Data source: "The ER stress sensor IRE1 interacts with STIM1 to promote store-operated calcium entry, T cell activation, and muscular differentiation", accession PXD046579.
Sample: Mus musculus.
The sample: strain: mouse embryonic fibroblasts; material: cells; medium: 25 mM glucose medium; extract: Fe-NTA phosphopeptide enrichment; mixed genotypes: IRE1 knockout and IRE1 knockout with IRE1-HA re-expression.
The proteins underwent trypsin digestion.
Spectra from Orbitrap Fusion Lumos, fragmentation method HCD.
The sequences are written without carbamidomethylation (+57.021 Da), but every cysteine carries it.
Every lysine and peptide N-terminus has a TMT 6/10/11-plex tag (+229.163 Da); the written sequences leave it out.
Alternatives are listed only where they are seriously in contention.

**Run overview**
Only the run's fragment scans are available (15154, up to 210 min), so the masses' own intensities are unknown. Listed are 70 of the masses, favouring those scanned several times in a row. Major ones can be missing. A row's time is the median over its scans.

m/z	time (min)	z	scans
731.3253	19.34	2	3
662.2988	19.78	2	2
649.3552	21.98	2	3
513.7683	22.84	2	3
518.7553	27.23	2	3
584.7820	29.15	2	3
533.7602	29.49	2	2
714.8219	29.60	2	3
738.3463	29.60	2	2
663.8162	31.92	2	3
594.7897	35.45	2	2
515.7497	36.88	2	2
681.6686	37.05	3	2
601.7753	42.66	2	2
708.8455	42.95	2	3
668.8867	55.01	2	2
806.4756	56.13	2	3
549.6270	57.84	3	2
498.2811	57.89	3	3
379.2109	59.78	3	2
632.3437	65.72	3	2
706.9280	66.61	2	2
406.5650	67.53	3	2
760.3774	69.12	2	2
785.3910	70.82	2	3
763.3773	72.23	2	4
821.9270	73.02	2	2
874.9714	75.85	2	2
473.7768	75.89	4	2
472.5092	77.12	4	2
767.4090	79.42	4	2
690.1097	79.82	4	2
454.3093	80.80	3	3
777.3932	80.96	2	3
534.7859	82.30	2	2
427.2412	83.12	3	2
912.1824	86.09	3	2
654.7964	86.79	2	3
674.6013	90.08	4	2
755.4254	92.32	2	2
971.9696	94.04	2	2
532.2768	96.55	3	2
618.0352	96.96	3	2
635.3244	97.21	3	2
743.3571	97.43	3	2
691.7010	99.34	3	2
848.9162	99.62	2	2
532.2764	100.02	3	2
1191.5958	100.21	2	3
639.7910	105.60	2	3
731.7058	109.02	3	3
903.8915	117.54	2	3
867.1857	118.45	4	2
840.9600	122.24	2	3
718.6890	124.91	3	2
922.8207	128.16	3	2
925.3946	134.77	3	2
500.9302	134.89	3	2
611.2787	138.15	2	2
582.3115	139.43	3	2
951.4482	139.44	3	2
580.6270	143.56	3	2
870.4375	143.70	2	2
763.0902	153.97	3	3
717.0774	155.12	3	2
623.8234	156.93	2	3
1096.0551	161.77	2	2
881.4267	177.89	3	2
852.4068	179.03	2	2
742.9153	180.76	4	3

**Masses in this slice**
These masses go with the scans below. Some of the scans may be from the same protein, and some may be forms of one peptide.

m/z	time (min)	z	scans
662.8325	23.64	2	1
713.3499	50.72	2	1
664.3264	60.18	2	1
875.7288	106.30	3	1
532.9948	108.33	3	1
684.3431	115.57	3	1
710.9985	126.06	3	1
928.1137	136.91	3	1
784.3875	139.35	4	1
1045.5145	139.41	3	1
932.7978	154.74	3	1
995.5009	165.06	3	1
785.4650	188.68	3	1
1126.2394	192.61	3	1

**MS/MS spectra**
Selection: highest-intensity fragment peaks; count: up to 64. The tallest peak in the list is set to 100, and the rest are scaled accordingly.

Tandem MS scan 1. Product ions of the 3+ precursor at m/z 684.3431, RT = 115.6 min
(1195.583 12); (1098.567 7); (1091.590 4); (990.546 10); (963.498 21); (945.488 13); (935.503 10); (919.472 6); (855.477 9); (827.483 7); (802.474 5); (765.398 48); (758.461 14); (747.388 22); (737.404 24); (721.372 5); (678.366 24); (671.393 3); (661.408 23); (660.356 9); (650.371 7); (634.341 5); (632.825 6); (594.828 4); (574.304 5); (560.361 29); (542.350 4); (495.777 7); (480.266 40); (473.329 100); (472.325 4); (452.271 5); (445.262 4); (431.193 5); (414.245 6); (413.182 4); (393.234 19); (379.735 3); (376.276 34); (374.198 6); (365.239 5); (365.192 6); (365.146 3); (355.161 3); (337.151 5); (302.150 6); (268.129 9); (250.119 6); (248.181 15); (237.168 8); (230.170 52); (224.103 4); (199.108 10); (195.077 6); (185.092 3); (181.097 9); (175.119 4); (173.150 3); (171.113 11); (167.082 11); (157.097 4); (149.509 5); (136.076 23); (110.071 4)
Assigned peaks: y1 376.276 | y2 473.329 | y2^2+ 237.168 | y3 560.361 | y4 661.408 | y5 758.461 | y5^2+ 379.735 | b1 393.234 | b2 480.266 | b4 678.366 | b5 765.398 | b7 963.498 | y3-18 542.350 | y6-98 827.483 | y6-98^2+ 414.245 | y7-98 990.546 | y7-98^2+ 495.777 | y8-98 1091.590 | y9-98^2+ 594.828 | b4-18 660.356 | b5-18 747.388 | b7-18 945.488 | b9-98 1195.583 | a1 365.239 | a2 452.271 | a4 650.371 | a5 737.404 | a7 935.503 | internal SP-28 157.097 | internal SP-18 167.082 | internal PT-28 171.113 | internal PT-18 181.097 | internal SP 185.092 | internal PT 199.108 | imm Y 136.076 | intact tag 230.170
Peptide call: YSPTSPTYS(+79.97)PTSPK
Posterior probability: 0.99
Runners-up: nothing close
From: DNA-directed RNA polymerase II subunit RPB1 (Polr2a, P08775)

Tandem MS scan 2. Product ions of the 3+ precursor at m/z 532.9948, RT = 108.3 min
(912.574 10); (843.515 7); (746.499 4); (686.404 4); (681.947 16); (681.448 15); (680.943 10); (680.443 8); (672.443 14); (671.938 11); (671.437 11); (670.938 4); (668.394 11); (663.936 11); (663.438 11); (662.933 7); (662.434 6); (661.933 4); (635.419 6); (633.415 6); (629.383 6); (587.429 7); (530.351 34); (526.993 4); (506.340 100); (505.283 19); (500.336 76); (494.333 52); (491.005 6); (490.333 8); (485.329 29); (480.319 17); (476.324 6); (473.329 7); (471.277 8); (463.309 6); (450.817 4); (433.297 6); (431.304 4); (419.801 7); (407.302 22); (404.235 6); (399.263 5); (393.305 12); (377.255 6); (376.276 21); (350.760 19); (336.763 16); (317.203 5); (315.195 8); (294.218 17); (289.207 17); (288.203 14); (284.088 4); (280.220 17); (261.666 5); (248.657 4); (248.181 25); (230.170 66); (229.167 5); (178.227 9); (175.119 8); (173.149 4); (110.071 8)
Assigned peaks: y1 376.276 | y2 433.297 | y3 530.351 | b1 587.429 | b1^2+ 294.218 | b2^2+ 350.760 | b3^2+ 407.302 | b4^2+ 450.817 | y5-98 686.404 | y7-98 912.574 | b5-98^2+ 485.329 | p-98^3+ 500.336 | p-18^3+ 526.993 | intact tag 230.170
Peptide call: KLLSS(+79.97)PGK
Posterior probability: 0.95
Runners-up: nothing close
From: Electroneutral sodium bicarbonate exchanger 1 (Slc4a8, Q8JZR6)

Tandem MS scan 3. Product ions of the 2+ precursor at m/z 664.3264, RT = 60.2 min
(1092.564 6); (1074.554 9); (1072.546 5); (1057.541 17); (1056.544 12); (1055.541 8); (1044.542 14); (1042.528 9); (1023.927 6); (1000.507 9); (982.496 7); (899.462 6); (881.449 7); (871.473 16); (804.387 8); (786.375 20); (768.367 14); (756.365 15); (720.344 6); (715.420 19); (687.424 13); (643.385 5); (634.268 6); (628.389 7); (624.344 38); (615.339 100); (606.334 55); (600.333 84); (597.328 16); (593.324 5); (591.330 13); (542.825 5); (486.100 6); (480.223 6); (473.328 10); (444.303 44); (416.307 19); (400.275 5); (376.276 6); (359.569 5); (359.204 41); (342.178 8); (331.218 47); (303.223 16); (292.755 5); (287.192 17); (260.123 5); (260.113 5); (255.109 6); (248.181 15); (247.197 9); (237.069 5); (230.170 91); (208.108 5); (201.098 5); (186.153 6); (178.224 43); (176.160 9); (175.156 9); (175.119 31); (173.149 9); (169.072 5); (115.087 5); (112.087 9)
Assigned peaks: y1 175.119 | y3 359.204 | b1 331.218 | b2 444.303 | b4 628.389 | b5 715.420 | y3-17 342.178 | y8-98 786.375 | y9-98 899.462 | b7-98 871.473 | a1 303.223 | a2 416.307 | a5 687.424 | p-98^2+ 615.339 | imm R-17 112.087 | intact tag 230.170
Peptide call: TLPSSSS(+79.97)PSR
Posterior probability: 0.90
Runners-up: TLPSSS(+79.97)SPSR 0.10
Too few site-determining ions to place the modification firmly.
From: AN1-type zinc finger protein 2B (Zfand2b, Q91X58)

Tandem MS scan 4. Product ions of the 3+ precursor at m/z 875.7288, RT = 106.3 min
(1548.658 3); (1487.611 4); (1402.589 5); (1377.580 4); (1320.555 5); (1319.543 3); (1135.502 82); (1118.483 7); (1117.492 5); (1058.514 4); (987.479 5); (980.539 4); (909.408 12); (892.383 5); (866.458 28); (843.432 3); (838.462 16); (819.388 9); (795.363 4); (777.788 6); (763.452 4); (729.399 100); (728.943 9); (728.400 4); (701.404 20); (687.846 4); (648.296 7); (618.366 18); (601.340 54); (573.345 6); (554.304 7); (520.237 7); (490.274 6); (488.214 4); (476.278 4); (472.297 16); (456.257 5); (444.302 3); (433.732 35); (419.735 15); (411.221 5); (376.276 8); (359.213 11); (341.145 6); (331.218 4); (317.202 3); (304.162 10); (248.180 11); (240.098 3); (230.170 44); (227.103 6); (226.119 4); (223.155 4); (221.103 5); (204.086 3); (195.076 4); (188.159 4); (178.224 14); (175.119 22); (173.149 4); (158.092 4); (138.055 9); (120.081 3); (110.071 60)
Assigned peaks: y1 175.119 | y2 304.162 | y4 520.237 | y5 648.296 | y6 795.363 | y7 909.408 | y9 1135.502 | b1 359.213 | b2 472.297 | b3 601.340 | b4 729.399 | b5 866.458 | b5^2+ 433.732 | b6^2+ 490.274 | b7^2+ 554.304 | y1-17 158.092 | y7-17 892.383 | y9-18 1117.492 | y9-17 1118.483 | y11-98 1319.543 | y13-98 1548.658 | a1 331.218 | a2 444.302 | a3 573.345 | a4 701.404 | a5 838.462 | internal PE 227.103 | internal PEN 341.145 | internal PENF 488.214 | imm H 110.071 | imm F 120.081 | intact tag 230.170 | y11-98 M+1 1320.555
Peptide call: ELEQHIQTS(+79.97)DPENFQSEER
Posterior probability: 0.80
Runners-up: ELEQHIQT(+79.97)SDPENFQSEER 0.20
Too few site-determining ions to place the modification firmly.
From: Ubiquitin carboxyl-terminal hydrolase 47 (Usp47, Q8BY87)

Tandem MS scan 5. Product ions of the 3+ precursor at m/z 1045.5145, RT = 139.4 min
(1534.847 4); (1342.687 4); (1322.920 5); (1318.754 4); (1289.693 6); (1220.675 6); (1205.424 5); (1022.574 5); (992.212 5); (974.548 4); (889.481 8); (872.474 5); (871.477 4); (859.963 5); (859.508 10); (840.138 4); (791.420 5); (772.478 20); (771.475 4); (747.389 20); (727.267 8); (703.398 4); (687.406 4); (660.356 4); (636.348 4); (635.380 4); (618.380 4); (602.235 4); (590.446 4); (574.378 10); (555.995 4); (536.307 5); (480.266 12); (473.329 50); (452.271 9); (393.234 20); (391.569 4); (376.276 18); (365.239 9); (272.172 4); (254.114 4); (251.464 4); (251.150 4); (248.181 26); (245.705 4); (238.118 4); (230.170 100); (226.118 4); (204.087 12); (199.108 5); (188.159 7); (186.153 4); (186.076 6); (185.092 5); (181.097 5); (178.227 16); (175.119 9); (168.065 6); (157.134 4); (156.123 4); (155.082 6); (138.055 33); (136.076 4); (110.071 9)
Assigned peaks: y1 376.276 | y2 473.329 | y3 574.378 | y5 772.478 | y6 859.508 | y7 1022.574 | y9 1220.675 | b1 393.234 | b2 480.266 | y10-98 1289.693 | b4-18 660.356 | b5-18 747.389 | a1 365.239 | a2 452.271 | internal PKY 618.380 | internal PTS(+79.97)PTY 727.267 | imm Y 136.076 | intact tag 230.170
Peptide call: YSPTSPKYS(+79.97)PTS(+79.97)PTYSPTTPK
Posterior probability: 0.35
Runners-up: YSPTS(+79.97)PKYSPTS(+79.97)PTYSPTTPK 0.30; YSPTSPKY(+79.97)SPTS(+79.97)PTYSPTTPK 0.10; YSPT(+79.97)SPKYSPTS(+79.97)PTYSPTTPK 0.05
Too few site-determining ions to place the modification firmly.
From: DNA-directed RNA polymerase II subunit RPB1 (Polr2a, P08775), if the peptide is right

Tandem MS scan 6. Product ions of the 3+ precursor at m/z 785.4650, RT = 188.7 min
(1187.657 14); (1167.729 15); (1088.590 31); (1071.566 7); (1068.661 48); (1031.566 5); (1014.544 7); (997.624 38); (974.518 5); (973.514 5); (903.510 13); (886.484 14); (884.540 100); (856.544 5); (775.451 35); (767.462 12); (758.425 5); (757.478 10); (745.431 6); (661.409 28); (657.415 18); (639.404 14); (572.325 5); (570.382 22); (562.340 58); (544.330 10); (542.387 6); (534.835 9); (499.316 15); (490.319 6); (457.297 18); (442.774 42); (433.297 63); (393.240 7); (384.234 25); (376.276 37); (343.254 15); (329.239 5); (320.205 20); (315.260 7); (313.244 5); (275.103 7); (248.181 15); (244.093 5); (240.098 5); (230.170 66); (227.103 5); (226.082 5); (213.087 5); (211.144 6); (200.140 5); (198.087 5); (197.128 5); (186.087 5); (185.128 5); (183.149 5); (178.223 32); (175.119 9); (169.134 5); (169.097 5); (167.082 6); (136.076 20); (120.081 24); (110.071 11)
Assigned peaks: y1 376.276 | y2 433.297 | y3 562.340 | y4 661.409 | y5 775.451 | y6 903.510 | y7 1031.566 | y8 1088.590 | y9 1187.657 | b1 343.254 | b2 457.297 | b3 570.382 | b4 657.415 | b6 884.540 | b7 997.624 | b8 1068.661 | b9 1167.729 | y3-18 544.330 | y5-17 758.425 | y6-17 886.484 | y7-17 1014.544 | y8-17 1071.566 | b4-18 639.404 | b5-18 767.462 | a1 315.260 | a3 542.387 | a6 856.544 | internal IA 185.128 | internal GQ 186.087 | intact tag 230.170
Peptide call: INISQVIAVVGQQNVEGK
Posterior probability: 0.99
Runners-up: nothing close
From: DNA-directed RNA polymerase II subunit RPB1 (Polr2a, P08775)

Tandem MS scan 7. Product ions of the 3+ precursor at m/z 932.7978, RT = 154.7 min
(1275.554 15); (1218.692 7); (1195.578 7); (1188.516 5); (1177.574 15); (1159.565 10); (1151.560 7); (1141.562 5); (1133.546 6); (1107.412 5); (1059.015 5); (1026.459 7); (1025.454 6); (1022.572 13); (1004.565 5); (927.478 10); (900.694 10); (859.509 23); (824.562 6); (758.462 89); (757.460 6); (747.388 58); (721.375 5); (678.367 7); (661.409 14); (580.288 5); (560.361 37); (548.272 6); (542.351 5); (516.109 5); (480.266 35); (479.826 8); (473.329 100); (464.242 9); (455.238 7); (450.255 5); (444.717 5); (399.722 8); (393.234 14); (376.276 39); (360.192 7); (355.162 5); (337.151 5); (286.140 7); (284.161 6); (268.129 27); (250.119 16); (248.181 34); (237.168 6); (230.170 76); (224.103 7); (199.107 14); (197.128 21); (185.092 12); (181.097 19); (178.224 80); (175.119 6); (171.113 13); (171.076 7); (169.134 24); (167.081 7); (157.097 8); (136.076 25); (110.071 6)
Assigned peaks: y1 376.276 | y2 473.329 | y2^2+ 237.168 | y3 560.361 | y4 661.409 | y5 758.462 | y6 859.509 | y7 1022.572 | y9 1218.692 | b1 393.234 | b2 480.266 | b4 678.367 | y3-18 542.351 | y7-18 1004.565 | b5-98 747.388 | b7-18 1025.454 | b8-18 1188.516 | b9-98 1195.578 | b9-18 1275.554 | internal SP-28 157.097 | internal SP-18 167.081 | internal PV-28 169.134 | internal PT-28 171.113 | internal PT-18 181.097 | internal SP 185.092 | internal PV 197.128 | internal PT 199.107 | internal SPT-18 268.129 | internal SPV 284.161 | internal SPT 286.140 | internal PVY 360.192 | imm Y 136.076 | intact tag 230.170 | b7-18 M+1 1026.459
Peptide call: YSPTS(+79.97)PTYSPTSPVYTPTSPK
Posterior probability: 0.98
Runners-up: nothing close
From: DNA-directed RNA polymerase II subunit RPB1 (Polr2a, P08775)

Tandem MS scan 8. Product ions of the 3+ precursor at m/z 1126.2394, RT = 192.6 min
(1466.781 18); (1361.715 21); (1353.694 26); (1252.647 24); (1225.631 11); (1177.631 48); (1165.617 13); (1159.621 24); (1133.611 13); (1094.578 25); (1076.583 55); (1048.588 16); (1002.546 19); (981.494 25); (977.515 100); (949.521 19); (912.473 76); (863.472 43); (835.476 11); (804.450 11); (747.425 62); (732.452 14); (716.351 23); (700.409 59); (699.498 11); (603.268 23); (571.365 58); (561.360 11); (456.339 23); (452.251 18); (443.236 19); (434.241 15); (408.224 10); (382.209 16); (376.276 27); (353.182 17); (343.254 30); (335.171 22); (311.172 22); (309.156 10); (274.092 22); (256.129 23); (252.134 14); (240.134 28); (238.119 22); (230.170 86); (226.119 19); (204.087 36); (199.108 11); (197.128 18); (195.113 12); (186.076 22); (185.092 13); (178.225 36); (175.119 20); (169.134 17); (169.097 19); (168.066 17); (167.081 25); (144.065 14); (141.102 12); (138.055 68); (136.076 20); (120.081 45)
Assigned peaks: y1 175.119 | y4 443.236 | y5 603.268 | y6 716.351 | y8 912.473 | b1 343.254 | b2 456.339 | b3 571.365 | b4 700.409 | b5 863.472 | b6 977.515 | b7 1076.583 | b8 1177.631 | b10 1361.715 | y9-98 981.494 | y10-98 1094.578 | y11-98 1165.617 | y12-98 1252.647 | y13-98 1353.694 | y14-98 1466.781 | b8-18 1159.621 | a5 835.476 | a6 949.521 | a7 1048.588 | internal PS-18 167.081 | internal PV-28 169.134 | internal PS 185.092 | internal PP 195.113 | internal PV 197.128 | internal TP 199.108 | internal PGT-18 238.119 | internal PPG 252.134 | internal PGT 256.129 | internal PPGT 353.182 | internal PPGTV 452.251 | imm Y 136.076 | intact tag 230.170
Peptide call: LLDEYNVTPSPPGTVLTSALS(+79.97)PVLCGPNR
Posterior probability: 0.99
Runners-up: nothing close
From: Neurogenic locus notch homolog protein 2 (Notch2, O35516)

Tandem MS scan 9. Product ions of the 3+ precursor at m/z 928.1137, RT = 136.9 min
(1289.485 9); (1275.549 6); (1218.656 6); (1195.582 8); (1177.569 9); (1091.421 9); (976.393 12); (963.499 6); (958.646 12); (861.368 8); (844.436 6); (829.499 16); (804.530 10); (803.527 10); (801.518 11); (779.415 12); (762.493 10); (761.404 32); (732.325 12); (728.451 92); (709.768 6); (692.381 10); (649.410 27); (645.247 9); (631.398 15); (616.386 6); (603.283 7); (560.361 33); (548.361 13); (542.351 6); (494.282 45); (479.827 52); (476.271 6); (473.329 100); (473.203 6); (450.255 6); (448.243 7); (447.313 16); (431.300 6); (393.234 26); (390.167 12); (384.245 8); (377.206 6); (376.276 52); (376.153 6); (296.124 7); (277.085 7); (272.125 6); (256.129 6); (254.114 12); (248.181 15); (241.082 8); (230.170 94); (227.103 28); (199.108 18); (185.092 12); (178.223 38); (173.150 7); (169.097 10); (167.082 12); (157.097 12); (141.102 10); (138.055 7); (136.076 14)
Assigned peaks: y1 376.276 | y2 473.329 | y3 560.361 | y4 631.398 | y5 728.451 | y6 829.499 | y9 1218.656 | b1 393.234 | b2 494.282 | b4 692.381 | b5 779.415 | b7 963.499 | y3-18 542.351 | b2-18 476.271 | b5-18 761.404 | b9-98 1195.582 | b9-18 1275.549 | internal PA-28 141.102 | internal SP-28 157.097 | internal SP-18 167.082 | internal PA 169.097 | internal SP 185.092 | internal TP 199.108 | internal PE 227.103 | internal SPS-18 254.114 | internal PAS 256.129 | internal SPS 272.125 | internal PEY 390.167 | imm Y 136.076 | intact tag 230.170
Peptide call: YTPTSPSYS(+79.97)PSSPEYTPASPK
Posterior probability: 0.60
Runners-up: YTPTSPSYSPSS(+79.97)PEYTPASPK 0.20; YTPTSPSY(+79.97)SPSSPEYTPASPK 0.05; YTPTSPS(+79.97)YSPSSPEYTPASPK 0.05
Too few site-determining ions to place the modification firmly.
From: DNA-directed RNA polymerase II subunit RPB1 (Polr2a, P08775)

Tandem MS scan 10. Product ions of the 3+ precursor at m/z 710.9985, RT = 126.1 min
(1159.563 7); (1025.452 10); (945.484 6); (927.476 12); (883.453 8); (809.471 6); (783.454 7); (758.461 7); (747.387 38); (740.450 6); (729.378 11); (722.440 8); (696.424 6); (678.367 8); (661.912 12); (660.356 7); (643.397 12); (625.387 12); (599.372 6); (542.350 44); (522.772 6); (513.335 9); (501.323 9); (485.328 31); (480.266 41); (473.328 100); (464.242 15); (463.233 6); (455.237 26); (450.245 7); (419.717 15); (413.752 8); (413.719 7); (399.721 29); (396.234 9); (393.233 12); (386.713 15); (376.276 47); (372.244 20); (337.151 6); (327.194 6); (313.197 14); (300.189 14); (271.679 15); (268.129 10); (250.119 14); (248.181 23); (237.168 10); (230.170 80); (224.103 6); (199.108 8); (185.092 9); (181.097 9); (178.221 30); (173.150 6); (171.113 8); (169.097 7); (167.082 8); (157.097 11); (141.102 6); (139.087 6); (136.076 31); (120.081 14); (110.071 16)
Relative to scan 1, this peptide measures about 79.97 Da heavier. The peaks in common include scan 1's b1, b2, b4, y1, y2 and y2^2+. Moved by the same mass, divided by the ion's charge: that scan's y5^2+ to 419.717.
Assigned peaks: y1 376.276 | y2 473.328 | y2^2+ 237.168 | y5^2+ 419.717 | y6^2+ 463.233 | b1 393.233 | b2 480.266 | b4 678.367 | y3-98 542.350 | y3-98^2+ 271.679 | y4-98 643.397 | y5-98 740.450 | b4-18 660.356 | b5-98 747.387 | b7-98 945.484 | b7-18 1025.452 | internal SP-28 157.097 | internal SP-18 167.082 | internal PT-28 171.113 | internal PT-18 181.097 | internal SP 185.092 | internal PT 199.108 | imm Y 136.076 | intact tag 230.170
Peptide call: YSPTS(+79.97)PTYSPTS(+79.97)PK
Posterior probability: 0.95
Runners-up: nothing close
From: DNA-directed RNA polymerase II subunit RPB1 (Polr2a, P08775)

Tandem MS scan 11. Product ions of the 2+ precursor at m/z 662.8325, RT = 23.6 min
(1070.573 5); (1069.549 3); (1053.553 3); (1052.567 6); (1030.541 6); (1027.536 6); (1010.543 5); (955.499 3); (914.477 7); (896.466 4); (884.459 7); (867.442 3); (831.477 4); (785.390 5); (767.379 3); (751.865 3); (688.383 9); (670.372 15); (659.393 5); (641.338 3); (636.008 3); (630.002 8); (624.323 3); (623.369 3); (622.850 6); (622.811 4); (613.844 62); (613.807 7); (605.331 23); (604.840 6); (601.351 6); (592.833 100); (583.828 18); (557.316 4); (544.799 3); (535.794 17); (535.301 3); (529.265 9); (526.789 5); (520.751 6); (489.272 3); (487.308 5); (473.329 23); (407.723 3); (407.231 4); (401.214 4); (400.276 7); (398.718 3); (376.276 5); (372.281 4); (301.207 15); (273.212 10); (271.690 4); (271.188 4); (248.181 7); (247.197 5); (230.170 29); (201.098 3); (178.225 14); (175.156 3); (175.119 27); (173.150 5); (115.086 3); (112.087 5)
Assigned peaks: y1 175.119 | y4 557.316 | b1 301.207 | b2 400.276 | b3 487.308 | b5 601.351 | b6-98 670.372 | b8-98 896.466 | b9-98 1052.567 | b9-98^2+ 526.789 | a1 273.212 | a2 372.281 | p-98^2+ 613.844 | imm R-17 112.087 | intact tag 230.170
Peptide call: AVSGGS(+79.97)PERR
Posterior probability: 0.99
Runners-up: nothing close
From: Coiled-coil domain-containing protein 120 (Ccdc120, A2AEV7)

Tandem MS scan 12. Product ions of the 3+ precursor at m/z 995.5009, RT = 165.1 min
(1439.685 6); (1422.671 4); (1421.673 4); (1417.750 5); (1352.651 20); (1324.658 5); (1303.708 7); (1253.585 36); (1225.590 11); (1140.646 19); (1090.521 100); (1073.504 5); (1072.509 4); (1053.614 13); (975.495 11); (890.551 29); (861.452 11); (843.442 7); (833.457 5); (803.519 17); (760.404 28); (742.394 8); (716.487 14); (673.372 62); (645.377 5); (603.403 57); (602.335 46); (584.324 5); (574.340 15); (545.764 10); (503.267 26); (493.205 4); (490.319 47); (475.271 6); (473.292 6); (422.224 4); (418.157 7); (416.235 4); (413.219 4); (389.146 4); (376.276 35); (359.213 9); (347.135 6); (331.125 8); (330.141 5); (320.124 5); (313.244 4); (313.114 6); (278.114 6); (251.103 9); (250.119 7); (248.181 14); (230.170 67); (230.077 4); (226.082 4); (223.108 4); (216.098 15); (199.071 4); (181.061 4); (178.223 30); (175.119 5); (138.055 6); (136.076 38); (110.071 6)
Assigned peaks: y1 376.276 | y2 490.319 | y3 603.403 | y4 716.487 | y5 803.519 | y6 890.551 | y7 1053.614 | y8 1140.646 | y9 1303.708 | y10 1417.750 | b1 359.213 | b2 416.235 | b3 503.267 | b4 602.335 | b5 673.372 | b6 760.404 | b7 861.452 | b8 975.495 | b9 1090.521 | b10 1253.585 | b11 1352.651 | b12 1439.685 | y2-17 473.292 | b4-18 584.324 | b6-18 742.394 | b7-18 843.442 | b9-18 1072.509 | b9-17 1073.504 | b12-18 1421.673 | b12-17 1422.671 | a3 475.271 | a4 574.340 | a5 645.377 | a7 833.457 | a10 1225.590 | a11 1324.658 | internal TN 216.098 | internal YS-28 223.108 | internal ND 230.077 | internal NY-28 250.119 | internal YS 251.103 | internal NY 278.114 | internal TND-18 313.114 | internal SQN 330.141 | internal TND 331.125 | internal STND 418.157 | internal SQNY 493.205 | imm Y 136.076 | intact tag 230.170
Peptide call: EGSVASTNDYVSQNYSYSSILNK
Posterior probability: 0.99
Runners-up: nothing close
From: Ubiquitin carboxyl-terminal hydrolase 47 (Usp47, Q8BY87)

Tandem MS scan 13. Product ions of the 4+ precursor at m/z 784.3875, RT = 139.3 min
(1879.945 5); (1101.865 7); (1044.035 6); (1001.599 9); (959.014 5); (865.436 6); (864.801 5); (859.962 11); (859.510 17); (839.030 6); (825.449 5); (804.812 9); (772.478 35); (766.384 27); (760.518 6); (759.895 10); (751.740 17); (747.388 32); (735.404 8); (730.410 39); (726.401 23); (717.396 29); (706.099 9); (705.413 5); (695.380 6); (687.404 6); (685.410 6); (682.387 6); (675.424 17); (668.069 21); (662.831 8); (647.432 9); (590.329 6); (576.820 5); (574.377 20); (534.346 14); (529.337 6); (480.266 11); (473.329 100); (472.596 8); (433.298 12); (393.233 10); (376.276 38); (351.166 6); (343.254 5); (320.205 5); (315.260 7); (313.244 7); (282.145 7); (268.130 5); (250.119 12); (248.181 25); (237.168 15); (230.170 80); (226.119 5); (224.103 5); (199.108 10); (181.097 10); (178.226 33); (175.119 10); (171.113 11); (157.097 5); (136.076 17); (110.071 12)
Assigned peaks: y1 376.276 | y2 473.329 | y2^2+ 237.168 | y3 574.377 | y4 675.424 | y5 772.478 | y6 859.510 | b1 393.233 | b2 480.266 | b5-98 747.388 | b9-98^2+ 766.384 | b11-98^2+ 865.436 | p-98^4+ 759.895 | imm Y 136.076 | intact tag 230.170
Peptide call: YSPTS(+79.97)PKYS(+79.97)PTSPTYSPTTPK
Posterior probability: 0.40
Runners-up: YSPTS(+79.97)PKYSPTS(+79.97)PTYSPTTPK 0.20; YSPTSPKYS(+79.97)PTS(+79.97)PTYSPTTPK 0.10; YSPT(+79.97)SPKYS(+79.97)PTSPTYSPTTPK 0.05
Too few site-determining ions to place the modification firmly.
From: DNA-directed RNA polymerase II subunit RPB1 (Polr2a, P08775), if the peptide is right

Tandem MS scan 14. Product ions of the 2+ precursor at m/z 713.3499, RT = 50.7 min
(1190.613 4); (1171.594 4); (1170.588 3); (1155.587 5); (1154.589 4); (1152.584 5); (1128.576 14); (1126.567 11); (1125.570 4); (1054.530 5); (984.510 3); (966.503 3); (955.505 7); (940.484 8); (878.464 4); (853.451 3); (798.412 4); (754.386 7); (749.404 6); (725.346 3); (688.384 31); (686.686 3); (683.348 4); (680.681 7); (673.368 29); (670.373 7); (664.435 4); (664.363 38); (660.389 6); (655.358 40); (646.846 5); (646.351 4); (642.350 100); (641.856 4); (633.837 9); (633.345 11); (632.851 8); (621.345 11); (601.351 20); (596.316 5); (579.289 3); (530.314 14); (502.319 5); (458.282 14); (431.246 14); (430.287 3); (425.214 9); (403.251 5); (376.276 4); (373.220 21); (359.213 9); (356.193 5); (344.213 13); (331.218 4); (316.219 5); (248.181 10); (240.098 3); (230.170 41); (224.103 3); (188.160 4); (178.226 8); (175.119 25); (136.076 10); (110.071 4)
Assigned peaks: y1 175.119 | y3 373.220 | b1 344.213 | b2 431.246 | b3 530.314 | b4 601.351 | b5 688.384 | y3-17 356.193 | y8-98 798.412 | y10-98 984.510 | b5-18 670.373 | b8-98 955.505 | a1 316.219 | a2 403.251 | a3 502.319 | a5 660.389 | p-98^2+ 664.363 | intact tag 230.170
Peptide call: NSVASPTS(+79.97)PTR
Posterior probability: 0.85
Runners-up: NSVASPT(+79.97)SPTR 0.15
Too few site-determining ions to place the modification firmly.
From: Coiled-coil domain-containing protein 120 (Ccdc120, A2AEV7)

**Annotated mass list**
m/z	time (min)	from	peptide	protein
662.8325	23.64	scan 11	AVSGGS(+79.97)PERR	Ccdc120
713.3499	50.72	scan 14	NSVASPTS(+79.97)PTR (site uncertain)	Ccdc120
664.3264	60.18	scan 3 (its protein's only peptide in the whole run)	TLPSSSS(+79.97)PSR (site uncertain)	Zfand2b (rests on one peptide)
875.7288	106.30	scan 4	ELEQHIQTS(+79.97)DPENFQSEER (site uncertain)	Usp47
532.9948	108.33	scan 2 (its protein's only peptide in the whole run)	KLLSS(+79.97)PGK	Slc4a8 (rests on one peptide)
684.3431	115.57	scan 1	YSPTSPTYS(+79.97)PTSPK	Polr2a
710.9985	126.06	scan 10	YSPTS(+79.97)PTYSPTS(+79.97)PK	Polr2a
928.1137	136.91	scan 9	YTPTSPSYS(+79.97)PSSPEYTPASPK (site uncertain)	Polr2a
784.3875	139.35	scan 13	YSPTS(+79.97)PKYS(+79.97)PTSPTYSPTTPK (only a guess)	Polr2a, if the peptide is right
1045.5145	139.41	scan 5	YSPTSPKYS(+79.97)PTS(+79.97)PTYSPTTPK (only a guess)	Polr2a, if the peptide is right
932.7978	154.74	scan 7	YSPTS(+79.97)PTYSPTSPVYTPTSPK	Polr2a
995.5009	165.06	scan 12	EGSVASTNDYVSQNYSYSSILNK	Usp47
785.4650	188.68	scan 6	INISQVIAVVGQQNVEGK	Polr2a
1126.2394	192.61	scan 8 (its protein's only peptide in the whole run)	LLDEYNVTPSPPGTVLTSALS(+79.97)PVLCGPNR	Notch2 (rests on one peptide)

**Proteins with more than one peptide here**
- Scans 1, 6, 7, 9 and 10: 4 peptides of DNA-directed RNA polymerase II subunit RPB1 (Polr2a, P08775). These scans cover residues 779-796, 1839-1859 and 1888-1922 of its 1970 residues. Scans 5 and 13 may belong here too.
- Scans 4 and 12: 2 peptides of Ubiquitin carboxyl-terminal hydrolase 47 (Usp47, Q8BY87). These scans cover residues 160-182 and 926-944 of its 1376 residues.
- Scans 11 and 14: 2 peptides of Coiled-coil domain-containing protein 120 (Ccdc120, A2AEV7). These scans cover residues 248-257 and 276-286 of its 629 residues.